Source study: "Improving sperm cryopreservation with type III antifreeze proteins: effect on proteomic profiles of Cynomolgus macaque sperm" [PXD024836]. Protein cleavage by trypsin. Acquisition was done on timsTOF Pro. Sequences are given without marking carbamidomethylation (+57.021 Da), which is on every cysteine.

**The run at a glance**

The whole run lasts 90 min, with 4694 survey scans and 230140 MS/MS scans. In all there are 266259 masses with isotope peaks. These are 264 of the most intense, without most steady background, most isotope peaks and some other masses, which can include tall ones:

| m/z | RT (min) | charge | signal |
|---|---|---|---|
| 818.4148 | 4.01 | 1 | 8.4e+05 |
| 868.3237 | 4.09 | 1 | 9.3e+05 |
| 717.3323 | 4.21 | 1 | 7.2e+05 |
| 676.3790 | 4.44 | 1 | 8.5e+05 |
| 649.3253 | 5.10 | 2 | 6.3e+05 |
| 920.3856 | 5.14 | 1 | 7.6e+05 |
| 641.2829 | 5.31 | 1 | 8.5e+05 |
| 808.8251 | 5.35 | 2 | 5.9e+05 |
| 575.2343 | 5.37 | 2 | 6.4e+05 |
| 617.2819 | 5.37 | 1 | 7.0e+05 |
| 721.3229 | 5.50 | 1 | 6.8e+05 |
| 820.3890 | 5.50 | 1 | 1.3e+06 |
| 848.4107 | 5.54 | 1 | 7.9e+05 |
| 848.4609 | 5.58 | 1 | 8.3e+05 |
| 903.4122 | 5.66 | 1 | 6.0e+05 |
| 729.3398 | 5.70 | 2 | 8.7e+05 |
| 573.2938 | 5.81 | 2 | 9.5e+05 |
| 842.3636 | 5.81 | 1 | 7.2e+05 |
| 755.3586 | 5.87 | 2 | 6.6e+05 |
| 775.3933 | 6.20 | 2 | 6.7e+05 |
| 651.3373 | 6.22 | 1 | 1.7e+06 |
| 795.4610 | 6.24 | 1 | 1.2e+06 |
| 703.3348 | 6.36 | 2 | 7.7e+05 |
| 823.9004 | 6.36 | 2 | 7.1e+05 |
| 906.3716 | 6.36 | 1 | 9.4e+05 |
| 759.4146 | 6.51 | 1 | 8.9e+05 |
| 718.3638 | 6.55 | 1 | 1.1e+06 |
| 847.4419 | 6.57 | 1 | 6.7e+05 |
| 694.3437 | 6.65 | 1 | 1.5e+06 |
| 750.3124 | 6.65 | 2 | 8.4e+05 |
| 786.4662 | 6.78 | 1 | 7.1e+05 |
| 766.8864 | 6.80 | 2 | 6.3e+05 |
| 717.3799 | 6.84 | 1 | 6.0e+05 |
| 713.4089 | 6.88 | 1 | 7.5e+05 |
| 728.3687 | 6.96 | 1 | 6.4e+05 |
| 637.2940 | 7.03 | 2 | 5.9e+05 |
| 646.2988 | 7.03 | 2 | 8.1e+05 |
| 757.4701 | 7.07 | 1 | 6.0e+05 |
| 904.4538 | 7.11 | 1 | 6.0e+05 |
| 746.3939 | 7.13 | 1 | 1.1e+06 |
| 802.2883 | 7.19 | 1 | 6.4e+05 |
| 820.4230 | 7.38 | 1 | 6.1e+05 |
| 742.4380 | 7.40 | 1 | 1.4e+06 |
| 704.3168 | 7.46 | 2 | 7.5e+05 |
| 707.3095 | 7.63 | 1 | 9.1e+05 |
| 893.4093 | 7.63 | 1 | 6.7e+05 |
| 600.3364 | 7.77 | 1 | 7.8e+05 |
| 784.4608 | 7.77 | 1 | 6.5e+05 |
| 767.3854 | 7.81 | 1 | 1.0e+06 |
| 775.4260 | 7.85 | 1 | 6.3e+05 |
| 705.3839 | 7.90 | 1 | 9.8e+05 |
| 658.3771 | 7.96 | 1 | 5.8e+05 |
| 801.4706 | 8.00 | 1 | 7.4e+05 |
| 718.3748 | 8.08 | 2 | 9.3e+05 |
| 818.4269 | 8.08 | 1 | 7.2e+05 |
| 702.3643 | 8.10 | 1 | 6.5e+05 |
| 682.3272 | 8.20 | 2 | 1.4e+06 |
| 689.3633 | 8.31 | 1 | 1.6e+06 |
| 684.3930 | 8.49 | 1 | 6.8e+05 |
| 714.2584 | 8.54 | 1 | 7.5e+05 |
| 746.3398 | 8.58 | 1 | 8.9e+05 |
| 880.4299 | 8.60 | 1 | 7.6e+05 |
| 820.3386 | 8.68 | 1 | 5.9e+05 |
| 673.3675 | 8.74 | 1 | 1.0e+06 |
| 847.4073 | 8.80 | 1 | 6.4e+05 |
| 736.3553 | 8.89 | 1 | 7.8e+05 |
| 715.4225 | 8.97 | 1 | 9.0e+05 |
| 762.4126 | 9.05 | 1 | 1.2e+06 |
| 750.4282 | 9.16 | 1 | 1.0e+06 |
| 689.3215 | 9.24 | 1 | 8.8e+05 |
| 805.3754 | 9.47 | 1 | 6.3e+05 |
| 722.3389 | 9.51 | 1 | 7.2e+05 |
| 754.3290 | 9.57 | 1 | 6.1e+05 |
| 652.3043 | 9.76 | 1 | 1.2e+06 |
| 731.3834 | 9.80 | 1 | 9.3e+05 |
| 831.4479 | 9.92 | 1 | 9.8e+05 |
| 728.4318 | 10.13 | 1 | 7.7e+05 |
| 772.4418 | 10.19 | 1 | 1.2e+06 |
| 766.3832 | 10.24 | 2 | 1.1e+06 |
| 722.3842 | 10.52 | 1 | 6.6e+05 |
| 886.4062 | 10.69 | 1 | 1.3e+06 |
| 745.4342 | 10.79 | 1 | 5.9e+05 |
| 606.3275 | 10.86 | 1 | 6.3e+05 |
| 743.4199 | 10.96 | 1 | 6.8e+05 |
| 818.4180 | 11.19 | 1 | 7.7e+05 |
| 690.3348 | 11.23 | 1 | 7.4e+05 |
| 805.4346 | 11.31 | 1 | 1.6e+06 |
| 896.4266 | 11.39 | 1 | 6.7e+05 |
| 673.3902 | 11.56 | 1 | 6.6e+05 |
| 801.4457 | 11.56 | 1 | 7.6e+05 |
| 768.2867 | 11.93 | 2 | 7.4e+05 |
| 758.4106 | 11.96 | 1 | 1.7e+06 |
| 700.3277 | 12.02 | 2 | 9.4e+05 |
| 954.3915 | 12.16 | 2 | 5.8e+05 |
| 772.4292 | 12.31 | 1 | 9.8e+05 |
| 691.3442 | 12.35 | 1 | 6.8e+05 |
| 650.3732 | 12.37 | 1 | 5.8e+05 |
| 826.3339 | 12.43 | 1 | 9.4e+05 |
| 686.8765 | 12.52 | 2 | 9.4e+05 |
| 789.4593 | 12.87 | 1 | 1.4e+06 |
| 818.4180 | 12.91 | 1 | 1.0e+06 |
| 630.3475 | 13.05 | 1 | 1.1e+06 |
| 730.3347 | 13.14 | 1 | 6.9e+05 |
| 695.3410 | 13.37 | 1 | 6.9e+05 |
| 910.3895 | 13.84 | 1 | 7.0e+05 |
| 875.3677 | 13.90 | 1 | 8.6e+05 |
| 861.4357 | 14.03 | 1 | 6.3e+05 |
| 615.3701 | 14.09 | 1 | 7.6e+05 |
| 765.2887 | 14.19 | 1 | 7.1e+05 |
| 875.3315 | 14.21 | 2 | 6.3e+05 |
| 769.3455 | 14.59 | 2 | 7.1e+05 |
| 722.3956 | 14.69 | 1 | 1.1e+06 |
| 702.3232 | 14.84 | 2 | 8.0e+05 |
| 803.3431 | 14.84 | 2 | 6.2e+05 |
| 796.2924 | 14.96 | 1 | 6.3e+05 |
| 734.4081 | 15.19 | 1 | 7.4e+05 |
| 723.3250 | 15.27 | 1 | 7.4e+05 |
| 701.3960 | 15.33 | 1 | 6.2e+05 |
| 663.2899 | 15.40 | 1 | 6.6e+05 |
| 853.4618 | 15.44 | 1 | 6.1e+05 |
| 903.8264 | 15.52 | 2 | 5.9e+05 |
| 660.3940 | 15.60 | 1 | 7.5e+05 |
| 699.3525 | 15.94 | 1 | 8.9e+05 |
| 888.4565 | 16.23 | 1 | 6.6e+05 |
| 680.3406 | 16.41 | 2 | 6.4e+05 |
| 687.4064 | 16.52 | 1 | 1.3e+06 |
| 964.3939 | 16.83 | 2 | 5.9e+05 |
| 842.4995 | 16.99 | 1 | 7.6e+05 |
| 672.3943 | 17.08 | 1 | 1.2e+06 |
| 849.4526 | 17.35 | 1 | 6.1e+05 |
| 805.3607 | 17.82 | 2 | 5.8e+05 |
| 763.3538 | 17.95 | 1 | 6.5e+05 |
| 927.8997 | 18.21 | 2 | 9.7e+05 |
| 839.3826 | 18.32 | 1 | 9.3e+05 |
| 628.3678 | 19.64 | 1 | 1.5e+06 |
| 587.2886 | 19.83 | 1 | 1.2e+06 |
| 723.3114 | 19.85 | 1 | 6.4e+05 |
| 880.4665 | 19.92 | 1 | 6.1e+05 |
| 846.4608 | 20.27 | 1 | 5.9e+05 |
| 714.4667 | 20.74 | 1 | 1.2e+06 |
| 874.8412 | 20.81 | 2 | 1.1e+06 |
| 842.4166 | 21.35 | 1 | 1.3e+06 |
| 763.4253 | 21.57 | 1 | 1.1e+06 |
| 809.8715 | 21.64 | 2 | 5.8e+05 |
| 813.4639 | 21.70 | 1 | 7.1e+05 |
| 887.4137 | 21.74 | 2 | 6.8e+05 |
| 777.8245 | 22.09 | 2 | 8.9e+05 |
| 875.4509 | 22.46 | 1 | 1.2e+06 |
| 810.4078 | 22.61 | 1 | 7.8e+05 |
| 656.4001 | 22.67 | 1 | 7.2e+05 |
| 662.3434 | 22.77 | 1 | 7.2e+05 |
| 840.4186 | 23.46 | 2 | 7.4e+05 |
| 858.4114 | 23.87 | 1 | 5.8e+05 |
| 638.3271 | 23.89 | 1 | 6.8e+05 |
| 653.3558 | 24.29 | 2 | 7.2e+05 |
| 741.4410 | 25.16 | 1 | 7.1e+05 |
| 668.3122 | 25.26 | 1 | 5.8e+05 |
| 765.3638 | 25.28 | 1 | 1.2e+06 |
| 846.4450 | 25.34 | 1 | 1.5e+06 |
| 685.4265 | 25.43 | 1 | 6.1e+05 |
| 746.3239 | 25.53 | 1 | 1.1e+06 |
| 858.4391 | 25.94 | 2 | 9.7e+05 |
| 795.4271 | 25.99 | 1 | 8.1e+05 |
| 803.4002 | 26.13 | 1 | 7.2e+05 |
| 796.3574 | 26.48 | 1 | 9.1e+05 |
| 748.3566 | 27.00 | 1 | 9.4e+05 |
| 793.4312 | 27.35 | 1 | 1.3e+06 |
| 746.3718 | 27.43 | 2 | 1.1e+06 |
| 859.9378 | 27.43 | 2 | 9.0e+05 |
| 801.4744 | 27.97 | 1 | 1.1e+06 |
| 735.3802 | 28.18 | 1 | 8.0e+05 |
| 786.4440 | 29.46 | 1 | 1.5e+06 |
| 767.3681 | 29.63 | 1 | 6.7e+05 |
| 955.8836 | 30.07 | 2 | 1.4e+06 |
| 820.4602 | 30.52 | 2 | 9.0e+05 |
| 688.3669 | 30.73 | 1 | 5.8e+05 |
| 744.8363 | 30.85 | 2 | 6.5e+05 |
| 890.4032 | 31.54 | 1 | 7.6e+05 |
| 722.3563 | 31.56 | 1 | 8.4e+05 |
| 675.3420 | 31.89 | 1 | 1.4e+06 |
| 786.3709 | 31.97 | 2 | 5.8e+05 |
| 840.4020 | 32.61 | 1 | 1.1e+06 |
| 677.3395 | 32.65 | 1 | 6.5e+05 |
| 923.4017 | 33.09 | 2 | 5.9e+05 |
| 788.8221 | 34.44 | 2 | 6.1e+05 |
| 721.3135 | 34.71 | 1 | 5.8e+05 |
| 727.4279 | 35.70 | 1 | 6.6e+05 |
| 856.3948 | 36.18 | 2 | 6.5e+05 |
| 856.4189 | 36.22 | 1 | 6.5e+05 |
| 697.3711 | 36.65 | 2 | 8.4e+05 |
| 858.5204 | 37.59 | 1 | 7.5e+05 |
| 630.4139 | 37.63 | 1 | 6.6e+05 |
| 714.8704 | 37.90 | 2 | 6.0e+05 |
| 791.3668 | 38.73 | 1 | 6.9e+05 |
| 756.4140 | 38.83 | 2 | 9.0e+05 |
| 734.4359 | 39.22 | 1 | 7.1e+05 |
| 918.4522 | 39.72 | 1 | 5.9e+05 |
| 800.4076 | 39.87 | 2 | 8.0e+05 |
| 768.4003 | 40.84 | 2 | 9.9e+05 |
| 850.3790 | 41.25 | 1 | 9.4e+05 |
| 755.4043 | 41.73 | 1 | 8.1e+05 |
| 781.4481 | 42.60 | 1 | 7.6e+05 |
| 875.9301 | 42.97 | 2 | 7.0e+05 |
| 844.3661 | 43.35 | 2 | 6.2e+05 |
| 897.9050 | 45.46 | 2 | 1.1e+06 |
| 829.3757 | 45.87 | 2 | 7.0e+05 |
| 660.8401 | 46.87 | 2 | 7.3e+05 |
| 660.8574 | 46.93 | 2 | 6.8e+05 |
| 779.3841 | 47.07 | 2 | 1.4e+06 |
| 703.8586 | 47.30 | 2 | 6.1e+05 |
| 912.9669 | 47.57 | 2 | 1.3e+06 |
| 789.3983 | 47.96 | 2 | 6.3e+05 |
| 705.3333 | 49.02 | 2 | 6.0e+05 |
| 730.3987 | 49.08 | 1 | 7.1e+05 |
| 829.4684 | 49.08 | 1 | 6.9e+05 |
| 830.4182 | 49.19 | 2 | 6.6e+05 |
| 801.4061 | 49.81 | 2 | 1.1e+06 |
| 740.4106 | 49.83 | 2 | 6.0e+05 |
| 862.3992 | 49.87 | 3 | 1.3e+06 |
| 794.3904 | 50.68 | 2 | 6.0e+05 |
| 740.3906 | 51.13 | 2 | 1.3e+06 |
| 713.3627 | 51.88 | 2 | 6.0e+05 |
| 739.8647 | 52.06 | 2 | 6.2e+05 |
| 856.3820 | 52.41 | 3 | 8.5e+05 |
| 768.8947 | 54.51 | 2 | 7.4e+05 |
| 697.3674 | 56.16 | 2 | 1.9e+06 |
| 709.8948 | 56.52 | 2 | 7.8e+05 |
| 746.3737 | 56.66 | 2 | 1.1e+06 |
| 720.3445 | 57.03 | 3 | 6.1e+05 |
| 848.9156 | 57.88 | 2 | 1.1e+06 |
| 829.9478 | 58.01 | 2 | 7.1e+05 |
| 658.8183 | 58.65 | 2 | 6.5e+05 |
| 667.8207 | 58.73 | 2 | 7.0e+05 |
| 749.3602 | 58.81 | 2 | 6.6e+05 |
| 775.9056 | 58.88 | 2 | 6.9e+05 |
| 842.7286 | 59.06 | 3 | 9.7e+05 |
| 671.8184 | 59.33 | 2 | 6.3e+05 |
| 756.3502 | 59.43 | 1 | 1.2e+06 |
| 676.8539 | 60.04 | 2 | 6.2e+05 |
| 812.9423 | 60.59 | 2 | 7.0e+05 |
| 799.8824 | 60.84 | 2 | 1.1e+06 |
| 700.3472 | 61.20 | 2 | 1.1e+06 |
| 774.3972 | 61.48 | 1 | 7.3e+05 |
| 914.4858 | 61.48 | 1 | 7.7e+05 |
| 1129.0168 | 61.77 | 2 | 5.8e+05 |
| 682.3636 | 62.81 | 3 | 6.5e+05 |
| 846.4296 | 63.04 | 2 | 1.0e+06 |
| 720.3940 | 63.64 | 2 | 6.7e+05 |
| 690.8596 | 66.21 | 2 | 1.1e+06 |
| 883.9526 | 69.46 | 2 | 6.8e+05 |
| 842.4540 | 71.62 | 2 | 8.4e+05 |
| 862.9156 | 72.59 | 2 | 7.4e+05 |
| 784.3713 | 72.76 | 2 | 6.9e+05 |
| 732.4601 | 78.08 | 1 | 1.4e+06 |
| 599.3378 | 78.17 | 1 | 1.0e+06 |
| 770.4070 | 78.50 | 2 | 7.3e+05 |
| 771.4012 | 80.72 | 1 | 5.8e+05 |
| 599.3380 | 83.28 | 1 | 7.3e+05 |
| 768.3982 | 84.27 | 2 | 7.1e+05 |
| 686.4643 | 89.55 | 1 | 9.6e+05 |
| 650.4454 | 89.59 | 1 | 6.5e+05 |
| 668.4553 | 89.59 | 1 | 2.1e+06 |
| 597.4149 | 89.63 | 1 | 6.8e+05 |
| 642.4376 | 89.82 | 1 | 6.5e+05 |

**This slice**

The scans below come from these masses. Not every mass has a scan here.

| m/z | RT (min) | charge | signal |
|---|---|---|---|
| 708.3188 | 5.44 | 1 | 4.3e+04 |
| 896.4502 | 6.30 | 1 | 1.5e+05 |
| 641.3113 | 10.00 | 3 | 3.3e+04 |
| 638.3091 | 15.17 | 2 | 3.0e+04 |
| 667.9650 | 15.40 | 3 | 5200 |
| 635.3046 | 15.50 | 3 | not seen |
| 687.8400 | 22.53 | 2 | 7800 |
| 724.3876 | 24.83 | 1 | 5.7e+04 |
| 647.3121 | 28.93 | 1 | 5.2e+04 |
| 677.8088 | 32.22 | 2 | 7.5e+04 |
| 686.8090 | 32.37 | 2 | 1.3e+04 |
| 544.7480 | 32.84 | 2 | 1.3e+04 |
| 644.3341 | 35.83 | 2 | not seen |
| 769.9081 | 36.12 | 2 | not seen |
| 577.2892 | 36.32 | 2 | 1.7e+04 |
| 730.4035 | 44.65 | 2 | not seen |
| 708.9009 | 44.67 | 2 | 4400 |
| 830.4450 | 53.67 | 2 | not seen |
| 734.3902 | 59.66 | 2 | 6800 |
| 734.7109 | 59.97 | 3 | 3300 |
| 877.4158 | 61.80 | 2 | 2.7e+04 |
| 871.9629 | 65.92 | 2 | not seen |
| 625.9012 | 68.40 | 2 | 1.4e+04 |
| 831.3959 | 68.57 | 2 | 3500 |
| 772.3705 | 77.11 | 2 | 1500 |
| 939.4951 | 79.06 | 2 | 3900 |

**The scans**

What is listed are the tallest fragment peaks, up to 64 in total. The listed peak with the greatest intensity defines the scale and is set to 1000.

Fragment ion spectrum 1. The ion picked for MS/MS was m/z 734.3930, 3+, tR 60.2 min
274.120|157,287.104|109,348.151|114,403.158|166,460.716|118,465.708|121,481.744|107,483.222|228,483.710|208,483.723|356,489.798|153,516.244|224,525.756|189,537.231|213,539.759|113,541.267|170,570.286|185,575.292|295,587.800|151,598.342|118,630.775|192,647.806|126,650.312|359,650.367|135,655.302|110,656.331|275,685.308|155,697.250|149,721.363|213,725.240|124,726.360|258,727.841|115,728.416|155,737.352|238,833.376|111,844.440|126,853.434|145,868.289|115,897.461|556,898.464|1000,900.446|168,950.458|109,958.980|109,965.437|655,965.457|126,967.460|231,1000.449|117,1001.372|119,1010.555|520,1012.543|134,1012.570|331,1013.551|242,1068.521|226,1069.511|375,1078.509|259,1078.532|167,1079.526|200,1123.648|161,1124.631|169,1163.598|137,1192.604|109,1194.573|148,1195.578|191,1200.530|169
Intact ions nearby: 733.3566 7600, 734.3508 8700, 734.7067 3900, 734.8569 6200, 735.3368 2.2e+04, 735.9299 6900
What it could be:
* GHLDNISNNLLIGAINIE(-18.01)NGK, 35%
Peak identities:
y6	656.331
y10	1010.555
y11 +L	1123.648
b7	737.352
b9 +NN	965.437
b9(2+)	483.222
b10(2+) +L	539.759
b8-18	833.376

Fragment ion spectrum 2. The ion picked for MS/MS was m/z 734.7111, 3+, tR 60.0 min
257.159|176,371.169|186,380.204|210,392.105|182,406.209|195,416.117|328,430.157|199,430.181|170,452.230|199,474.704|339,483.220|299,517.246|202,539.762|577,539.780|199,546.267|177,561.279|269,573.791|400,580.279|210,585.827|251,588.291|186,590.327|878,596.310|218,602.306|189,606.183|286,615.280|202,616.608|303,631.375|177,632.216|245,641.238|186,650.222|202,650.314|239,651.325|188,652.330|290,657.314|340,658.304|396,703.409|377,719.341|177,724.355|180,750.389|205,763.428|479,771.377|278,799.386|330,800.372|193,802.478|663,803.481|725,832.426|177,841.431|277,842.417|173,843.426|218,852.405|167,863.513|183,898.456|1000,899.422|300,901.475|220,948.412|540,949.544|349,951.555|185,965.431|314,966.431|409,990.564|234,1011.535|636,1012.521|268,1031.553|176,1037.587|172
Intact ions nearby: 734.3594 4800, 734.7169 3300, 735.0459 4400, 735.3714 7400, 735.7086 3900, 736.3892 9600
What it could be:
* GHLDNISNNLLIGAINIEN(-17.03)GK, 25%
* GHLDNISNNLLIGAIN(-17.03)IENGK, 10%
Peak identities, assuming the first:
y6	657.314
y8 +AI	841.431
y9 +G	898.456
y10 +I	1011.535
b6	650.314
b9 +SNN	965.431
b9(2+)	483.220
b10(2+) +L	539.762
b11(2+) +L	596.310
b7-18	719.341
b9-17	948.412
b9-17(2+)	474.704

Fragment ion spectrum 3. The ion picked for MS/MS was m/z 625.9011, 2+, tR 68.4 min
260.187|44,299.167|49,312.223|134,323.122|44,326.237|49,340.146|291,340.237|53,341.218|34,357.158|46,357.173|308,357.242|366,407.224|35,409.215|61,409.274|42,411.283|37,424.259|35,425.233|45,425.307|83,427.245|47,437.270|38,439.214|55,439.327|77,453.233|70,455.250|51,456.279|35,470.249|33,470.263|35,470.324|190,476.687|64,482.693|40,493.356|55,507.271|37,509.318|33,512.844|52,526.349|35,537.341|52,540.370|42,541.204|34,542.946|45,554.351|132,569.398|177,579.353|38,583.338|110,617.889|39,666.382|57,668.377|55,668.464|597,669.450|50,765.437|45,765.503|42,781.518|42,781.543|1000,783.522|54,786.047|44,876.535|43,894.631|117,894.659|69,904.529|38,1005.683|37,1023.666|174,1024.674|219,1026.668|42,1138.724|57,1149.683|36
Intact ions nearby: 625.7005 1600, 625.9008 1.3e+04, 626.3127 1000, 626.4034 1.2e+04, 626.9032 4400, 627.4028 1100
What it could be:
* LNELLVVIPLK, 99%
Peak identities:
y3 +PLK	357.242
y4 +I	470.324
y5 +V	569.398
y6 +V	668.464
y7 +L	781.543
y8 +L	894.631
y9 +E	1023.666
b3 +LNE	357.173
b4 +L	470.263
b5 +L	583.338
b3-17	340.146
b4-17	453.233
b8-18	876.535
internal-LVV	312.223
internal-VVIP	409.274
internal-LLVV	425.307
y9 13C	1024.674

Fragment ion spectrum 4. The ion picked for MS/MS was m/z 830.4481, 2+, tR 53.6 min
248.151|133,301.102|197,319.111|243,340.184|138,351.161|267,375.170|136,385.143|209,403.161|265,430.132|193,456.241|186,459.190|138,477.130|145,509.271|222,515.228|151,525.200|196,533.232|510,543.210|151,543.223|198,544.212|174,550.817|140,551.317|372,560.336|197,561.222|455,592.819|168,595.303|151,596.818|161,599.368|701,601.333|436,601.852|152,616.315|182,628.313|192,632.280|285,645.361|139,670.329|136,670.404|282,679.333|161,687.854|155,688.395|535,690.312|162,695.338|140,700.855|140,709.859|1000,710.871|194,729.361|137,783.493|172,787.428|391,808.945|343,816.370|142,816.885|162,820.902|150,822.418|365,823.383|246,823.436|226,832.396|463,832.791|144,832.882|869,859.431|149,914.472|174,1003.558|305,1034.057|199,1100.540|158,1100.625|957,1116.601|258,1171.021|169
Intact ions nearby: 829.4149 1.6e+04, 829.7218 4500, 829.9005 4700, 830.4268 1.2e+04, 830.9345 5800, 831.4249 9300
What it could be:
* LKPEYLEGLPEMLK, 25%
* TAAWLTIFVPFSLPP, 5%
Peak identities, assuming the first:
y7	787.428
y10(2+) +YLE	596.818
y12(2+) +PE	709.859
b12(2+)	700.855

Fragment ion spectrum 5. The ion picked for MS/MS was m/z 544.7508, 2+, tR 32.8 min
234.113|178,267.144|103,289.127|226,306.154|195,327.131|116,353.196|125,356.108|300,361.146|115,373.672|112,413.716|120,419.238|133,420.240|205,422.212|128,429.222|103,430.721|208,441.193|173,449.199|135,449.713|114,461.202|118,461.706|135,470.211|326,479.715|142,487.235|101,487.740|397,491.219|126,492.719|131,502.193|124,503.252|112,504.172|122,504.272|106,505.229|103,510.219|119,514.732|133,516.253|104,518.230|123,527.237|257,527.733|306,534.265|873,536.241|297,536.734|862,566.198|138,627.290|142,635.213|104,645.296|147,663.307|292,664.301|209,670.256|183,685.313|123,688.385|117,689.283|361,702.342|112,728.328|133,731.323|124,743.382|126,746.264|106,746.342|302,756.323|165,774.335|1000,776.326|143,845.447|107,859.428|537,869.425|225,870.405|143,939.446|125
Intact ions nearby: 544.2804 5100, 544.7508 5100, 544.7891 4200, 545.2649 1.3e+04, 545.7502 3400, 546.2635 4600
What it could be:
* DNLT(-18.01)EDIMR, 65%
* DNLTE(-18.01)DIMR, 20%
Peak identities, assuming the first:
y2 +MR	306.154
y3 +I	419.238
y4 +D	534.265
y5 +E	663.307
y6 +T(-18.01)	746.342
y6(2+)	373.672
y7 +L	859.428
y8(2+) +N	487.235
b6	670.256
y2-17	289.127
y4-18	516.253
y5-18	645.296
y6-18	728.328
precursor-17(2+)	536.241
internal-LT(-18.01)ED	441.193

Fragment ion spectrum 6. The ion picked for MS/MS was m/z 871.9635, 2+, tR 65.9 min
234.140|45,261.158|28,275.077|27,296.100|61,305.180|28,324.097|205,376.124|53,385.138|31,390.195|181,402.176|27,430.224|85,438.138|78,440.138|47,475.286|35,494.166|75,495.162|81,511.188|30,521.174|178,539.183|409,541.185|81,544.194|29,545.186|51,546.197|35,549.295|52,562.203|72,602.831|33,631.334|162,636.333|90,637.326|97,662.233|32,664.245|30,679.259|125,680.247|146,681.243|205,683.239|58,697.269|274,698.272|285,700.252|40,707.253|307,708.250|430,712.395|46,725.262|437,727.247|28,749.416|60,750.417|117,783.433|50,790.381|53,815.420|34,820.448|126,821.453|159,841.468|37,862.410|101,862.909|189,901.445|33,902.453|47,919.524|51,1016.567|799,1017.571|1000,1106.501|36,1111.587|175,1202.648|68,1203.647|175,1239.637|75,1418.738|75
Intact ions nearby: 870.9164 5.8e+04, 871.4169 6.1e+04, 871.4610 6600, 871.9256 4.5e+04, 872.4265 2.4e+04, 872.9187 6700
What it could be:
* IFEIQPISGVLDPGEK as its M+1 isotope, 40%
Peak identities:
y4	430.224
y9	901.445
y11 +PI	1111.587
y12 +Q	1239.637
b2 +IF	261.158
b3 +E	390.195
b5 +IQ	631.334
b7 +PI	841.468
y9 13C	902.453

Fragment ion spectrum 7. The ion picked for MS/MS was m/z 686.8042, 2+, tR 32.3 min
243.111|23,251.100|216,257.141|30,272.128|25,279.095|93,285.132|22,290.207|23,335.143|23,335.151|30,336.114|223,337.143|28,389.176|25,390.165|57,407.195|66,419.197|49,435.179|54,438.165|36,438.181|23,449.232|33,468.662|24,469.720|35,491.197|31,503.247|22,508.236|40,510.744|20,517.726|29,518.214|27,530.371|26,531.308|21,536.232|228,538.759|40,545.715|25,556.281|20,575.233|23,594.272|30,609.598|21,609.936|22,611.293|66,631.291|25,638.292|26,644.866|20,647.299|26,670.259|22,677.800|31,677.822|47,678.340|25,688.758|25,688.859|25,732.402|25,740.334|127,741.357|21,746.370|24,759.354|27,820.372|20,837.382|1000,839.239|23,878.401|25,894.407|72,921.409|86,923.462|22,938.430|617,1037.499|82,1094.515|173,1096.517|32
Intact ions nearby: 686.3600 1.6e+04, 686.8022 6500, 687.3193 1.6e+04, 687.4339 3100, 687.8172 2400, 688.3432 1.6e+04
What it could be:
* DYGVTPEYICR, 99%
Peak identities:
y2 +CR	335.151
y4 +YI	611.293
y5 +E	740.334
y6 +P	837.382
y6(2+)	419.197
y7 +T	938.430
y7(2+)	469.720
y8 +V	1037.499
y9 +G	1094.515
b2 +DY	279.095
b3 +G	336.114
b4 +V	435.179
b5 +T	536.232
y4-17	594.272
y7-17	921.409
y8-17(2+)	510.744
y9-18(2+)	538.759
b5-18	518.214
a2	251.100
a5	508.236
precursor-18(2+)	677.800
internal-PEY	390.165
internal-PEYI	503.247

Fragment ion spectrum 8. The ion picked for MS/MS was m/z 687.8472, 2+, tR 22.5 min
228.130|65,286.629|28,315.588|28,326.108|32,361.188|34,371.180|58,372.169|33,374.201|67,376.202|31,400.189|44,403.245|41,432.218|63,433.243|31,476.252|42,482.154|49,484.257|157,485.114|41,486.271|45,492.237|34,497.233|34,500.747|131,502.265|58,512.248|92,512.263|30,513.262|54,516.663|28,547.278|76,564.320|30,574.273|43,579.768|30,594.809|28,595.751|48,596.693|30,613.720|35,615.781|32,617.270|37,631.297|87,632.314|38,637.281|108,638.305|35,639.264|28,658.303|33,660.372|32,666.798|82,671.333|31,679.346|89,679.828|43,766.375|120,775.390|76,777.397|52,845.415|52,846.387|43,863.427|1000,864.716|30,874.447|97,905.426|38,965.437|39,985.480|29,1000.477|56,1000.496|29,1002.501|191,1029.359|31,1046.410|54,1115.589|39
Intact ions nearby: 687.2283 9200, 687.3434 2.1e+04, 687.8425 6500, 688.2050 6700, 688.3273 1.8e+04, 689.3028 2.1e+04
What it could be:
* LNFHPSYNINR, 99%
Peak identities:
y5	679.346
y6 +S	766.375
y7 +P	863.427
y7(2+)	432.218
y8 +H	1000.496
y8(2+)	500.747
y9(2+) +F	574.273
y10(2+) +N	631.297
b2 +LN	228.130
b4 +FH	512.263
y7-18	845.415
y8-17(2+)	492.237

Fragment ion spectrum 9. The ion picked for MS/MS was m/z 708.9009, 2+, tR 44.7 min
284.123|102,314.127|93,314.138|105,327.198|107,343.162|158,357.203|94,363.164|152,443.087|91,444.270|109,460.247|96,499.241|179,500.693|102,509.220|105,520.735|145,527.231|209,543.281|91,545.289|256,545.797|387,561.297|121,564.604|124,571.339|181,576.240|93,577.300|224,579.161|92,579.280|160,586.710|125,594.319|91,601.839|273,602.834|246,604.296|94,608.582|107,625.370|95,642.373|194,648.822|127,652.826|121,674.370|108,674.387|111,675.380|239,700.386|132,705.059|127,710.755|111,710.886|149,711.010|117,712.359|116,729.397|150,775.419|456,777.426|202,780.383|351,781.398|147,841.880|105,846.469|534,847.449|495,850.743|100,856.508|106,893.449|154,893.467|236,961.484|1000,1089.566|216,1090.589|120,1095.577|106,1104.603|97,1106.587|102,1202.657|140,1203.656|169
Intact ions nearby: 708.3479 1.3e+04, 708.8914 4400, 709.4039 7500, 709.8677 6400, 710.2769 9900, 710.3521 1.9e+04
What it could be:
* TILKDATLTGLDR, 99%
Peak identities:
y4	460.247
y5 +T	561.297
y6 +L	674.387
y7 +T	775.419
y8 +A	846.469
y9 +D	961.484
y10 +K	1089.566
y10(2+)	545.289
y11 +L	1202.657
y11(2+)	601.839
b5	571.339
b6 +A	642.373
b8 +TL	856.508
y5-18	543.281
precursor-17(2+)	700.386
y11 13C	1203.656

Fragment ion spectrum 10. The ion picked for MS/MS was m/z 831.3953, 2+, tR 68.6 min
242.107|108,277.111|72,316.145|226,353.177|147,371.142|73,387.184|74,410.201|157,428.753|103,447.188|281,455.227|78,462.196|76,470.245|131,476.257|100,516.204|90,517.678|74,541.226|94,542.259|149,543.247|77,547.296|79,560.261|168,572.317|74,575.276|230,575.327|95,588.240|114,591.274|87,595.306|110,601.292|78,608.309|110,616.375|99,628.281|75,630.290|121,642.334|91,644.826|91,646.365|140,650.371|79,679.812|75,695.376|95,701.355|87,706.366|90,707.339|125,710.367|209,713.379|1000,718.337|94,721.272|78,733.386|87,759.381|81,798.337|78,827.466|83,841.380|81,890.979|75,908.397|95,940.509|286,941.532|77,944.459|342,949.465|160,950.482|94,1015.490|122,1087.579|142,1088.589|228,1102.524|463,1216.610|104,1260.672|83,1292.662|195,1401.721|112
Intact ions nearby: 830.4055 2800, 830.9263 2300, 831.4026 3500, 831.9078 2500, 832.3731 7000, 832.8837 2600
What it could be:
* SLDMISAPLHQVMGY, 90%
Peak identities:
y8	944.459
y9 +A	1015.490
y10 +S	1102.524
y11(2+) +I	608.309
b3 +SLD	316.145
b4 +M	447.188
b7 +ISA	718.337
b12	1292.662
y10-17(2+)	543.247
b5-18	542.259
internal-PLHQ	476.257
internal-PLHQV	575.327
internal-PLHQVM	706.366

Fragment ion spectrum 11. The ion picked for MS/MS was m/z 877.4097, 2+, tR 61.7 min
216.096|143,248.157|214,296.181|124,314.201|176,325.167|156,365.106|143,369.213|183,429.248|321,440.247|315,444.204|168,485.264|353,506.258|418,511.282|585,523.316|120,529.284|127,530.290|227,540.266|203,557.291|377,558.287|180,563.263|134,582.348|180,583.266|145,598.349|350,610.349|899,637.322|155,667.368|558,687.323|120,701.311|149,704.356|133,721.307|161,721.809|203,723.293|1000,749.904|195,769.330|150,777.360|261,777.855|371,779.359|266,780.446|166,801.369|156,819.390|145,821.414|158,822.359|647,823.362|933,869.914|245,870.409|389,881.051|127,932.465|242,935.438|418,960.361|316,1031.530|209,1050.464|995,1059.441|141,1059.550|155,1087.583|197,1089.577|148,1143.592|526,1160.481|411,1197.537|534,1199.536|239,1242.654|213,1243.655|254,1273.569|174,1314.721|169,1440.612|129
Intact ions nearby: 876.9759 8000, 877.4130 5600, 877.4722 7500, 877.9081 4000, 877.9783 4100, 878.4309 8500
What it could be:
* SLINEFDLVCDAETK, 99%
Peak identities:
y2 +TK	248.157
y5 +DAE	563.263
y6 +C	723.293
y7 +V	822.359
y8 +L	935.438
y9 +D	1050.464
y10 +F	1197.537
y12 +NE	1440.612
y13(2+) +I	777.360
b3 +SLI	314.201
b5 +NE	557.291
b6 +F	704.356
b7 +D	819.390
b8 +L	932.465
b9 +V	1031.530
b5-17	540.266
b6-17	687.323
b7-18	801.369
y13(2+) 13C	777.855
Likely also present: SPAIAAVGPIEQLPDFK (2+, m/z 876.97): b4 369.213, b5 440.247, y4 506.258, b6 511.282, b7 610.349, b8 667.368, y10 1143.592

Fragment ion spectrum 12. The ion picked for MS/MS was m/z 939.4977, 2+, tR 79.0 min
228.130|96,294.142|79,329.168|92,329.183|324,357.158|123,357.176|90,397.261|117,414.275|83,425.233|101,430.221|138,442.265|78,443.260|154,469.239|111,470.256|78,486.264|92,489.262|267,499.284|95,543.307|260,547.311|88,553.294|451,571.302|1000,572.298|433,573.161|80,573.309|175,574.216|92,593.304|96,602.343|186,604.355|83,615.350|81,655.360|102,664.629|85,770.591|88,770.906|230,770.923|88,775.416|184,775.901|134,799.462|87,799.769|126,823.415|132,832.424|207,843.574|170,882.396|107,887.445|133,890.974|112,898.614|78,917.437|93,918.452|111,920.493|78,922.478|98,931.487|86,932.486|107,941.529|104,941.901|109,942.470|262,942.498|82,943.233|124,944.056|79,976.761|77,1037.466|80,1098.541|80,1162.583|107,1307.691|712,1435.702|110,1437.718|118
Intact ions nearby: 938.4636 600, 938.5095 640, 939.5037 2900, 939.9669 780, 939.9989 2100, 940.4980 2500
What it could be:
* TINLEPIFQGYIDNLK, 90%
Peak identities:
y4	489.262
y5 +I	602.343
y11	1307.691
y13(2+) +LE	775.416
y14(2+) +N	832.424
b3 +TIN	329.183
b4 +L	442.265
b5 +E	571.302
y8-18	932.486
y14-18(2+)	823.415
b4-17	425.233
b5-18	553.294
a5	543.307
internal-NLE	357.176
internal-INLE	470.256
internal-PIFQ	486.264

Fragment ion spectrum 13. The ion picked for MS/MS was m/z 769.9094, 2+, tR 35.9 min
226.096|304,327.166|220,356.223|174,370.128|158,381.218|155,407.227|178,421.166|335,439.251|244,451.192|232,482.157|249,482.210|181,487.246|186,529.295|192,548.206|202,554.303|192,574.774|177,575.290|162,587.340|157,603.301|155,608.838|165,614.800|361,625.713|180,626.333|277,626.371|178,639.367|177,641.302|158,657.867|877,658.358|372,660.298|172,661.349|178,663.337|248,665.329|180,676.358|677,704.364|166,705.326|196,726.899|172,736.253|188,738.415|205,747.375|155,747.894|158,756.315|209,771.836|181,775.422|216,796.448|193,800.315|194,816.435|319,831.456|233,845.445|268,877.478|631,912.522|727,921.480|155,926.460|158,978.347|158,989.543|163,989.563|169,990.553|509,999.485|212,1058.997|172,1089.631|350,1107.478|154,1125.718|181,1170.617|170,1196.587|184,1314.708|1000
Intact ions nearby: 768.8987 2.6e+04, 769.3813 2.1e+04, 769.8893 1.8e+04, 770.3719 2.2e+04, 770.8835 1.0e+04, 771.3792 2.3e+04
What it could be:
* SHPEVITVFGEPVK, 99%
Peak identities:
y5	529.295
y6 +F	676.358
y7 +V	775.422
y9 +IT	989.563
y12 +PEV	1314.708
y12(2+)	657.867
b4	451.192
b6 +VI	663.337
b11	1196.587
y6-18	658.358
b8-18	845.445
internal-PEVI	439.251
internal-PEVITV	639.367

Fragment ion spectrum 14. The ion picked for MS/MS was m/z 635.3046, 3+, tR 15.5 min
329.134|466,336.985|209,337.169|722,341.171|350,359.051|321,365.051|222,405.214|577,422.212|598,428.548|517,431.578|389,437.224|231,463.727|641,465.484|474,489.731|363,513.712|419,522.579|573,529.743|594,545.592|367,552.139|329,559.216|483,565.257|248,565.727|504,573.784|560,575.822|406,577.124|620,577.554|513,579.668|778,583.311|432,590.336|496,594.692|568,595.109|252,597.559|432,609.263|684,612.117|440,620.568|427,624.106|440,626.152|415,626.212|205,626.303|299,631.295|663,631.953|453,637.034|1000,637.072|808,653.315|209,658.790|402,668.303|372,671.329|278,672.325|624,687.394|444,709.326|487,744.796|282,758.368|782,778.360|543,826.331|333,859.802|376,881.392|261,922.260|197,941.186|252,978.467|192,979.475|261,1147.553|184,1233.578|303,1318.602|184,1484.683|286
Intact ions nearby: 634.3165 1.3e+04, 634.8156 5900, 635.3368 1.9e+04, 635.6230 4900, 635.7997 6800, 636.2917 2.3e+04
What it could be:
* RGPS(-18.01)GPHSPACMVPAATTK, 35%
Peak identities:
y7	687.394
y9 +CM	978.467
y9(2+)	489.731
y11(2+) +PA	573.784
y12 +S	1233.578
b5	437.224
b7 +PH	671.329
b8 +S	758.368
b10(2+) +PA	463.727
b12(2+) +CM	609.263
b13(2+) +V	658.790
b15 +PA	1484.683
b16(2+) +A	778.360
y11-17(2+)	565.257
b7-18	653.315

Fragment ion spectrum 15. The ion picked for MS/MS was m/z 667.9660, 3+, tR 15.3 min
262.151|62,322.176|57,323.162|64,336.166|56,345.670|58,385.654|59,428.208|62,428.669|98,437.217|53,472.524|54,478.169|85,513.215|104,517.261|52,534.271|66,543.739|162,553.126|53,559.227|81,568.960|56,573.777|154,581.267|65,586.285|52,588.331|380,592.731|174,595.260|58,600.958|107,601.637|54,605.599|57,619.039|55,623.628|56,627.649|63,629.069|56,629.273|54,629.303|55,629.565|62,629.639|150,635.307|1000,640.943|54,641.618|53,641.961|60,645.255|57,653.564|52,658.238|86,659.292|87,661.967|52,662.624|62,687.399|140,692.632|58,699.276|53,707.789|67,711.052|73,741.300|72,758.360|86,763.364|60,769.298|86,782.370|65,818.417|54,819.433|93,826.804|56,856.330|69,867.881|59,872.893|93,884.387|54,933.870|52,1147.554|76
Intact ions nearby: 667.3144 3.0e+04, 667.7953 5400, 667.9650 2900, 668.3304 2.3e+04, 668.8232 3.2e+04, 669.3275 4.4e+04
What it could be:
* RGPS(+79.97)GPHSPACMVPAATTK, 85%
Peak identities:
y6	588.331
y7 +V	687.399
y11(2+)	573.777
b4	478.169
b7 +GPH	769.298
b8 +S	856.330
b8(2+)	428.669
b11(2+) +PAC	592.731
b12(2+) +M	658.238
b13(2+) +V	707.789
b5-98	437.217
b6-98	534.271
b7-98(2+)	336.166
b8-98	758.360
b9-98(2+)	428.208
b11-98(2+)	543.739
b13-17(2+)	699.276
precursor-98(3+)	635.307
precursor-18(3+)	661.967
internal-PACMV	559.227

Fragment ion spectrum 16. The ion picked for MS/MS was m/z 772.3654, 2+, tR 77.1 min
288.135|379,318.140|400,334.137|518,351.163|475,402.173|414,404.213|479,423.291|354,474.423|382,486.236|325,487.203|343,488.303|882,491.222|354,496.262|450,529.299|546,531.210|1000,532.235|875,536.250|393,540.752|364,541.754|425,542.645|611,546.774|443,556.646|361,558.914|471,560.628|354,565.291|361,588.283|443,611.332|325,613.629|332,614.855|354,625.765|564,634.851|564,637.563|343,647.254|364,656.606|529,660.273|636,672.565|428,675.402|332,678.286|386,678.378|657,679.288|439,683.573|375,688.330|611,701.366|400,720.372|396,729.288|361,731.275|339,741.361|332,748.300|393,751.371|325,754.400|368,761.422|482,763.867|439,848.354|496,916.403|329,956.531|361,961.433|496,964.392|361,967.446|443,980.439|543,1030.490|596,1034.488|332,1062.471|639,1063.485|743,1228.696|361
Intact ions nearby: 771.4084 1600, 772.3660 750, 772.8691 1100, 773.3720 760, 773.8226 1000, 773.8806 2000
What it could be:
* WSQEFSTLTLGQF, 99%
Peak identities:
y3 +GQF	351.163
y5 +TL	565.291
y6 +L	678.378
b3 +WSQ	402.173
b4 +E	531.210
b5 +F	678.286
y3-17	334.137
y7-18	761.422
b5-18	660.273
b6-17	748.300
b7-18	848.354
b8-18	961.433
b9-18	1062.471
b9-17	1063.485
precursor-17(2+)	763.867

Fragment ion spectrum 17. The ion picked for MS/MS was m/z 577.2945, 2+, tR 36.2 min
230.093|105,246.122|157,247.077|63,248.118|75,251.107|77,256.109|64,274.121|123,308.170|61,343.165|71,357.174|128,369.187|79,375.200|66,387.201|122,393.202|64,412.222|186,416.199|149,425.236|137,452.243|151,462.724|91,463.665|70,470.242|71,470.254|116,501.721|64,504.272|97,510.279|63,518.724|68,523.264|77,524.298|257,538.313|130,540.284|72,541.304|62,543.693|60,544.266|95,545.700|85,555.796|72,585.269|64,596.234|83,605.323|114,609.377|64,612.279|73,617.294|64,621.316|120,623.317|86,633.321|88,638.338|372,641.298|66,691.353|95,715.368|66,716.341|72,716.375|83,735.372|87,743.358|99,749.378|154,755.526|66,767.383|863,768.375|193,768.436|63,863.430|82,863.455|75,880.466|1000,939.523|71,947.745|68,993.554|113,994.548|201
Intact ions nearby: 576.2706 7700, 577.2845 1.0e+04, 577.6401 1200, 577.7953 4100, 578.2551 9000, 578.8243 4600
What it could be:
* CLLENLYTK, 99%
Peak identities:
y4	524.298
y5 +N	638.338
y6 +E	767.383
y7 +L	880.466
y8 +L	993.554
b2 +CL	274.121
b3 +L	387.201
b6 +ENL	743.358
y3-18	393.202
y5-17	621.316
y6-18	749.378
y7-17	863.455
b2-18	256.109
b3-18	369.187
b5-18	612.279
a2	246.122
a6	715.368
internal-LEN	357.174
internal-LLEN	470.254

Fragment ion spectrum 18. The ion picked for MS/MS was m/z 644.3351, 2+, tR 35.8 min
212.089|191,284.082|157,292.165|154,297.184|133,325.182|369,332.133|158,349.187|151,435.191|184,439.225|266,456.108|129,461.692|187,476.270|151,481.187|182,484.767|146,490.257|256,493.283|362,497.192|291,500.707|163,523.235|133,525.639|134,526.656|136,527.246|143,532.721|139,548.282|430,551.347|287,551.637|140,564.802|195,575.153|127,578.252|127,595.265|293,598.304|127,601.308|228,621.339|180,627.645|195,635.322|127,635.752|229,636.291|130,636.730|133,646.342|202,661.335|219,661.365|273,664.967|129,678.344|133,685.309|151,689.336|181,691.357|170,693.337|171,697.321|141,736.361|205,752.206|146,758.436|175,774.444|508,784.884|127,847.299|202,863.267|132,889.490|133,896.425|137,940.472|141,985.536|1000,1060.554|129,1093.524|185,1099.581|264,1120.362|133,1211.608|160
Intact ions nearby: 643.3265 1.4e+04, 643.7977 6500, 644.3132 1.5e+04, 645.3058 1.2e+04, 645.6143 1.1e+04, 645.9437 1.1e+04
What it could be:
* STNPNLLLMER, 99%
Peak identities:
y3 +MER	435.191
y4 +L	548.282
y5 +L	661.365
y6 +L	774.444
y8 +PN	985.536
y8(2+)	493.283
y9 +N	1099.581
y8-17(2+)	484.767
b5-17	497.192
precursor-18(2+)	635.322
internal-PNL	325.182
internal-NPNL	439.225
internal-PNLLL	551.347

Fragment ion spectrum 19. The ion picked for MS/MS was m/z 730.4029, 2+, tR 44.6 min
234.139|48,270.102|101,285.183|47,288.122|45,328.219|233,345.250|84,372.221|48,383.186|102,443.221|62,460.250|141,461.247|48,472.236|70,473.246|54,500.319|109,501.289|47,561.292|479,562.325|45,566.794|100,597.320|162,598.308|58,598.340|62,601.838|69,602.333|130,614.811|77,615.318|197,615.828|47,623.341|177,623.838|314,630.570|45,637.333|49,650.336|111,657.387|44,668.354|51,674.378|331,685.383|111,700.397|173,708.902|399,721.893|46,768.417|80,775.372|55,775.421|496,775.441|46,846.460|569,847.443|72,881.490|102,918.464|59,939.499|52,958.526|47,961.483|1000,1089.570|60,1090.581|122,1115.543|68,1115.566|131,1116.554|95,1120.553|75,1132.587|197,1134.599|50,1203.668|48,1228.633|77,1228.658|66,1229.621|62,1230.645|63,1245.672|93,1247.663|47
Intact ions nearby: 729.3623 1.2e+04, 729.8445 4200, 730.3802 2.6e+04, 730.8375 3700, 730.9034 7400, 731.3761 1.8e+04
Relative to scan 9, this peptide measures about 43.00 Da heavier. The peaks in common include scan 9's y4, y5, y6, y7, y8 and y9. Moved by the same mass, divided by the ion's charge: that scan's b6 to 685.383, y10 to 1132.587, y10(2+) to 566.794, y11 to 1245.672, y11(2+) to 623.341.
What it could be:
* TILK(+43.01)DATLTGLDR, 90%
Peak identities:
y4	460.250
y5 +T	561.292
y6 +L	674.378
y7 +T	775.421
y8 +A	846.460
y9 +D	961.483
y10 +K(+43.01)	1132.587
y10(2+)	566.794
y11 +L	1245.672
y11(2+)	623.341
b3 +TIL	328.219
b6 +K(+43.01)DA	685.383
y4-17	443.221
y9-18(2+)	472.236
y10-17	1115.566
y11-17	1228.658
b5-17	597.320
b6-17	668.354
b7-18	768.417
b8-18	881.490
a6	657.387
precursor-17(2+)	721.893

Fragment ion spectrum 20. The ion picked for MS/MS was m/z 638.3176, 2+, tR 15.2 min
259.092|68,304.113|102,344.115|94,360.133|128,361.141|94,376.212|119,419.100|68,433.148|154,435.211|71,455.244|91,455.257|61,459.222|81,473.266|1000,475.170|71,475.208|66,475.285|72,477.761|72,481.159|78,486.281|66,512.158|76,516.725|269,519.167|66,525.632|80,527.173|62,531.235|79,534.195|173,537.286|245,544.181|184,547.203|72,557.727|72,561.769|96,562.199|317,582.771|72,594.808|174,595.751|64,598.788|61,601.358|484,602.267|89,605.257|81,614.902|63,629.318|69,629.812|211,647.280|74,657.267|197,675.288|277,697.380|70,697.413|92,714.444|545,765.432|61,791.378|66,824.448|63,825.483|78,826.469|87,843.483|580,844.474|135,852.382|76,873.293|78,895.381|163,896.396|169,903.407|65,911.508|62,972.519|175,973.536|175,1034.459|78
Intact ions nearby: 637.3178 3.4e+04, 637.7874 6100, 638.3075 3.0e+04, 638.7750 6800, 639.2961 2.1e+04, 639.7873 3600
What it could be:
* SDTEEIKPQTK, 99%
Peak identities:
y3 +QTK	376.212
y4 +P	473.266
y5 +K	601.358
y6 +I	714.444
y7 +E	843.483
y8 +E	972.519
y9(2+) +T	537.286
y10(2+) +D	594.808
b3 +SDT	304.113
b4 +E	433.148
b5 +E	562.199
b6 +I	675.288
y4-18	455.257
y6-17	697.413
y7-18	825.483
y7-17	826.469
y8-18(2+)	477.761
b5-18	544.181
b6-18	657.267
a5	534.195
a6	647.280
precursor-18(2+)	629.318
precursor-17(2+)	629.812
internal-EE	259.092
internal-TEE	360.133

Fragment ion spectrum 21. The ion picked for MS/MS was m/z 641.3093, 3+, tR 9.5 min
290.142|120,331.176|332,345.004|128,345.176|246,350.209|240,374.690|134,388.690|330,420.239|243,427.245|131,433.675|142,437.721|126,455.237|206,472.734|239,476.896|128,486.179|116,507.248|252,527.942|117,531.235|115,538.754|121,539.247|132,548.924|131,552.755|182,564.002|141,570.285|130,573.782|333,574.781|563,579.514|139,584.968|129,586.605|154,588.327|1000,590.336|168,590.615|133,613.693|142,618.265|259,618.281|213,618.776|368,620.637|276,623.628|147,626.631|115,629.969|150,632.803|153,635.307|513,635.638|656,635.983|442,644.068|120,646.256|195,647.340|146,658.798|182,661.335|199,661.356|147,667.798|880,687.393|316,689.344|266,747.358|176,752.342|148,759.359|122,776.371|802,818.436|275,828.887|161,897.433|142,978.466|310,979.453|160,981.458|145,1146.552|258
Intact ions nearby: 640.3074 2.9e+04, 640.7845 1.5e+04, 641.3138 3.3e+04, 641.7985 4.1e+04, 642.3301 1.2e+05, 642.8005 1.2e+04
Against scan 15, the neutral mass is about 79.97 Da lighter. The peaks in common include that scan's y6, y7 and y11(2+). Moved by the same mass, divided by the ion's charge: scan 15's b7 to 689.344, b8 to 776.371, b8(2+) to 388.690, b11(2+) to 552.755, b13(2+) to 667.798.
What it could be:
* RGPSGPHSPACMVPAATTK, 90%
Peak identities:
y4	420.239
y6 +PA	588.327
y7 +V	687.393
y8 +M	818.436
y9 +C	978.466
y11 +PA	1146.552
y11(2+)	573.782
b5	455.237
b7 +PH	689.344
b7(2+)	345.176
b8 +S	776.371
b8(2+)	388.690
b10(2+) +PA	472.734
b11(2+) +C	552.755
b12(2+) +M	618.281
b13(2+) +V	667.798
b8-17	759.359
b13-18(2+)	658.798
b17-18(2+)	828.887
precursor-18(3+)	635.307
precursor-17(3+)	635.638

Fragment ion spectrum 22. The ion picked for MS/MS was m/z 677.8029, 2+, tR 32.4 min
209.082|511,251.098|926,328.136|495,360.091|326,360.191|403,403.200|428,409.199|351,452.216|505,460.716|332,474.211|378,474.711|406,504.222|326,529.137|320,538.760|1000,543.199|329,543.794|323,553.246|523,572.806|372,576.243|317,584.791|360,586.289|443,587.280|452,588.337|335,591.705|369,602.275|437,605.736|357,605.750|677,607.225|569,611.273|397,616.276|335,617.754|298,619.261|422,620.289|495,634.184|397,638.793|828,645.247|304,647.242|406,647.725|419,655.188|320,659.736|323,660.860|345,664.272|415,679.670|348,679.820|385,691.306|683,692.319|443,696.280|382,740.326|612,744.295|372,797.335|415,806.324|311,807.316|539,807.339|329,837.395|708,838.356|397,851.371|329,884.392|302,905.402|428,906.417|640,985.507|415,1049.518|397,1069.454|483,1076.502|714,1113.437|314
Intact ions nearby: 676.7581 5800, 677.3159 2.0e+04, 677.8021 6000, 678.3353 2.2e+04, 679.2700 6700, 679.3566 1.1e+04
Compared with scan 7, the neutral mass is about 18.00 Da lighter. The peaks in common include that scan's y5 and y6. Shifted by that mass, divided by the ion's charge: scan 7's y7(2+) to 460.716, y9 to 1076.502.
What it could be:
* DYGVT(-18.01)PEYICR, 90%
Peak identities:
y5	740.326
y6 +P	837.395
y7(2+) +T(-18.01)	460.716
y9 +GV	1076.502
y9(2+)	538.760
y10(2+) +Y	620.289
y10-18(2+)	611.273
a2	251.098

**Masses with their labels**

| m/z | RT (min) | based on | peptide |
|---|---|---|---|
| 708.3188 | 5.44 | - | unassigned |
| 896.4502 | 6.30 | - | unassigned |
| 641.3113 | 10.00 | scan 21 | RGPSGPHSPACMVPAATTK |
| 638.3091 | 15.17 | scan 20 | SDTEEIKPQTK |
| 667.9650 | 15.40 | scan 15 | RGPS(+79.97)GPHSPACMVPAATTK |
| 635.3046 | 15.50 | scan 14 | RGPS(-18.01)GPHSPACMVPAATTK (only a guess) |
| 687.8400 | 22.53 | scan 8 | LNFHPSYNINR |
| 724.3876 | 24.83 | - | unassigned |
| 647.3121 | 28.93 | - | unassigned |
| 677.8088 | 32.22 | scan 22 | DYGVT(-18.01)PEYICR |
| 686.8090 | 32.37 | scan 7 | DYGVTPEYICR |
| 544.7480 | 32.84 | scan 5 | DNLT(-18.01)EDIMR (site uncertain) |
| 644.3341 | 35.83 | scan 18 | STNPNLLLMER |
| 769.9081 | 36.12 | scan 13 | SHPEVITVFGEPVK |
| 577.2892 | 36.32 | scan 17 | CLLENLYTK |
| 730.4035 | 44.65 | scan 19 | TILK(+43.01)DATLTGLDR |
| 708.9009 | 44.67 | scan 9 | TILKDATLTGLDR |
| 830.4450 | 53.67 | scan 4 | LKPEYLEGLPEMLK (only a guess) |
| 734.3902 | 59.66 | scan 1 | GHLDNISNNLLIGAINIE(-18.01)NGK (only a guess) |
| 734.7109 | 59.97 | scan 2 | GHLDNISNNLLIGAINIEN(-17.03)GK (only a guess) |
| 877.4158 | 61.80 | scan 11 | SLINEFDLVCDAETK |
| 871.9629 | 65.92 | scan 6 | IFEIQPISGVLDPGEK as its M+1 isotope (only a guess) |
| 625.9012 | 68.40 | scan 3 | LNELLVVIPLK |
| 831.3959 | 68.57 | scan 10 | SLDMISAPLHQVMGY |
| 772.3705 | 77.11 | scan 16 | WSQEFSTLTLGQF |
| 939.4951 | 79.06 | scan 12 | TINLEPIFQGYIDNLK |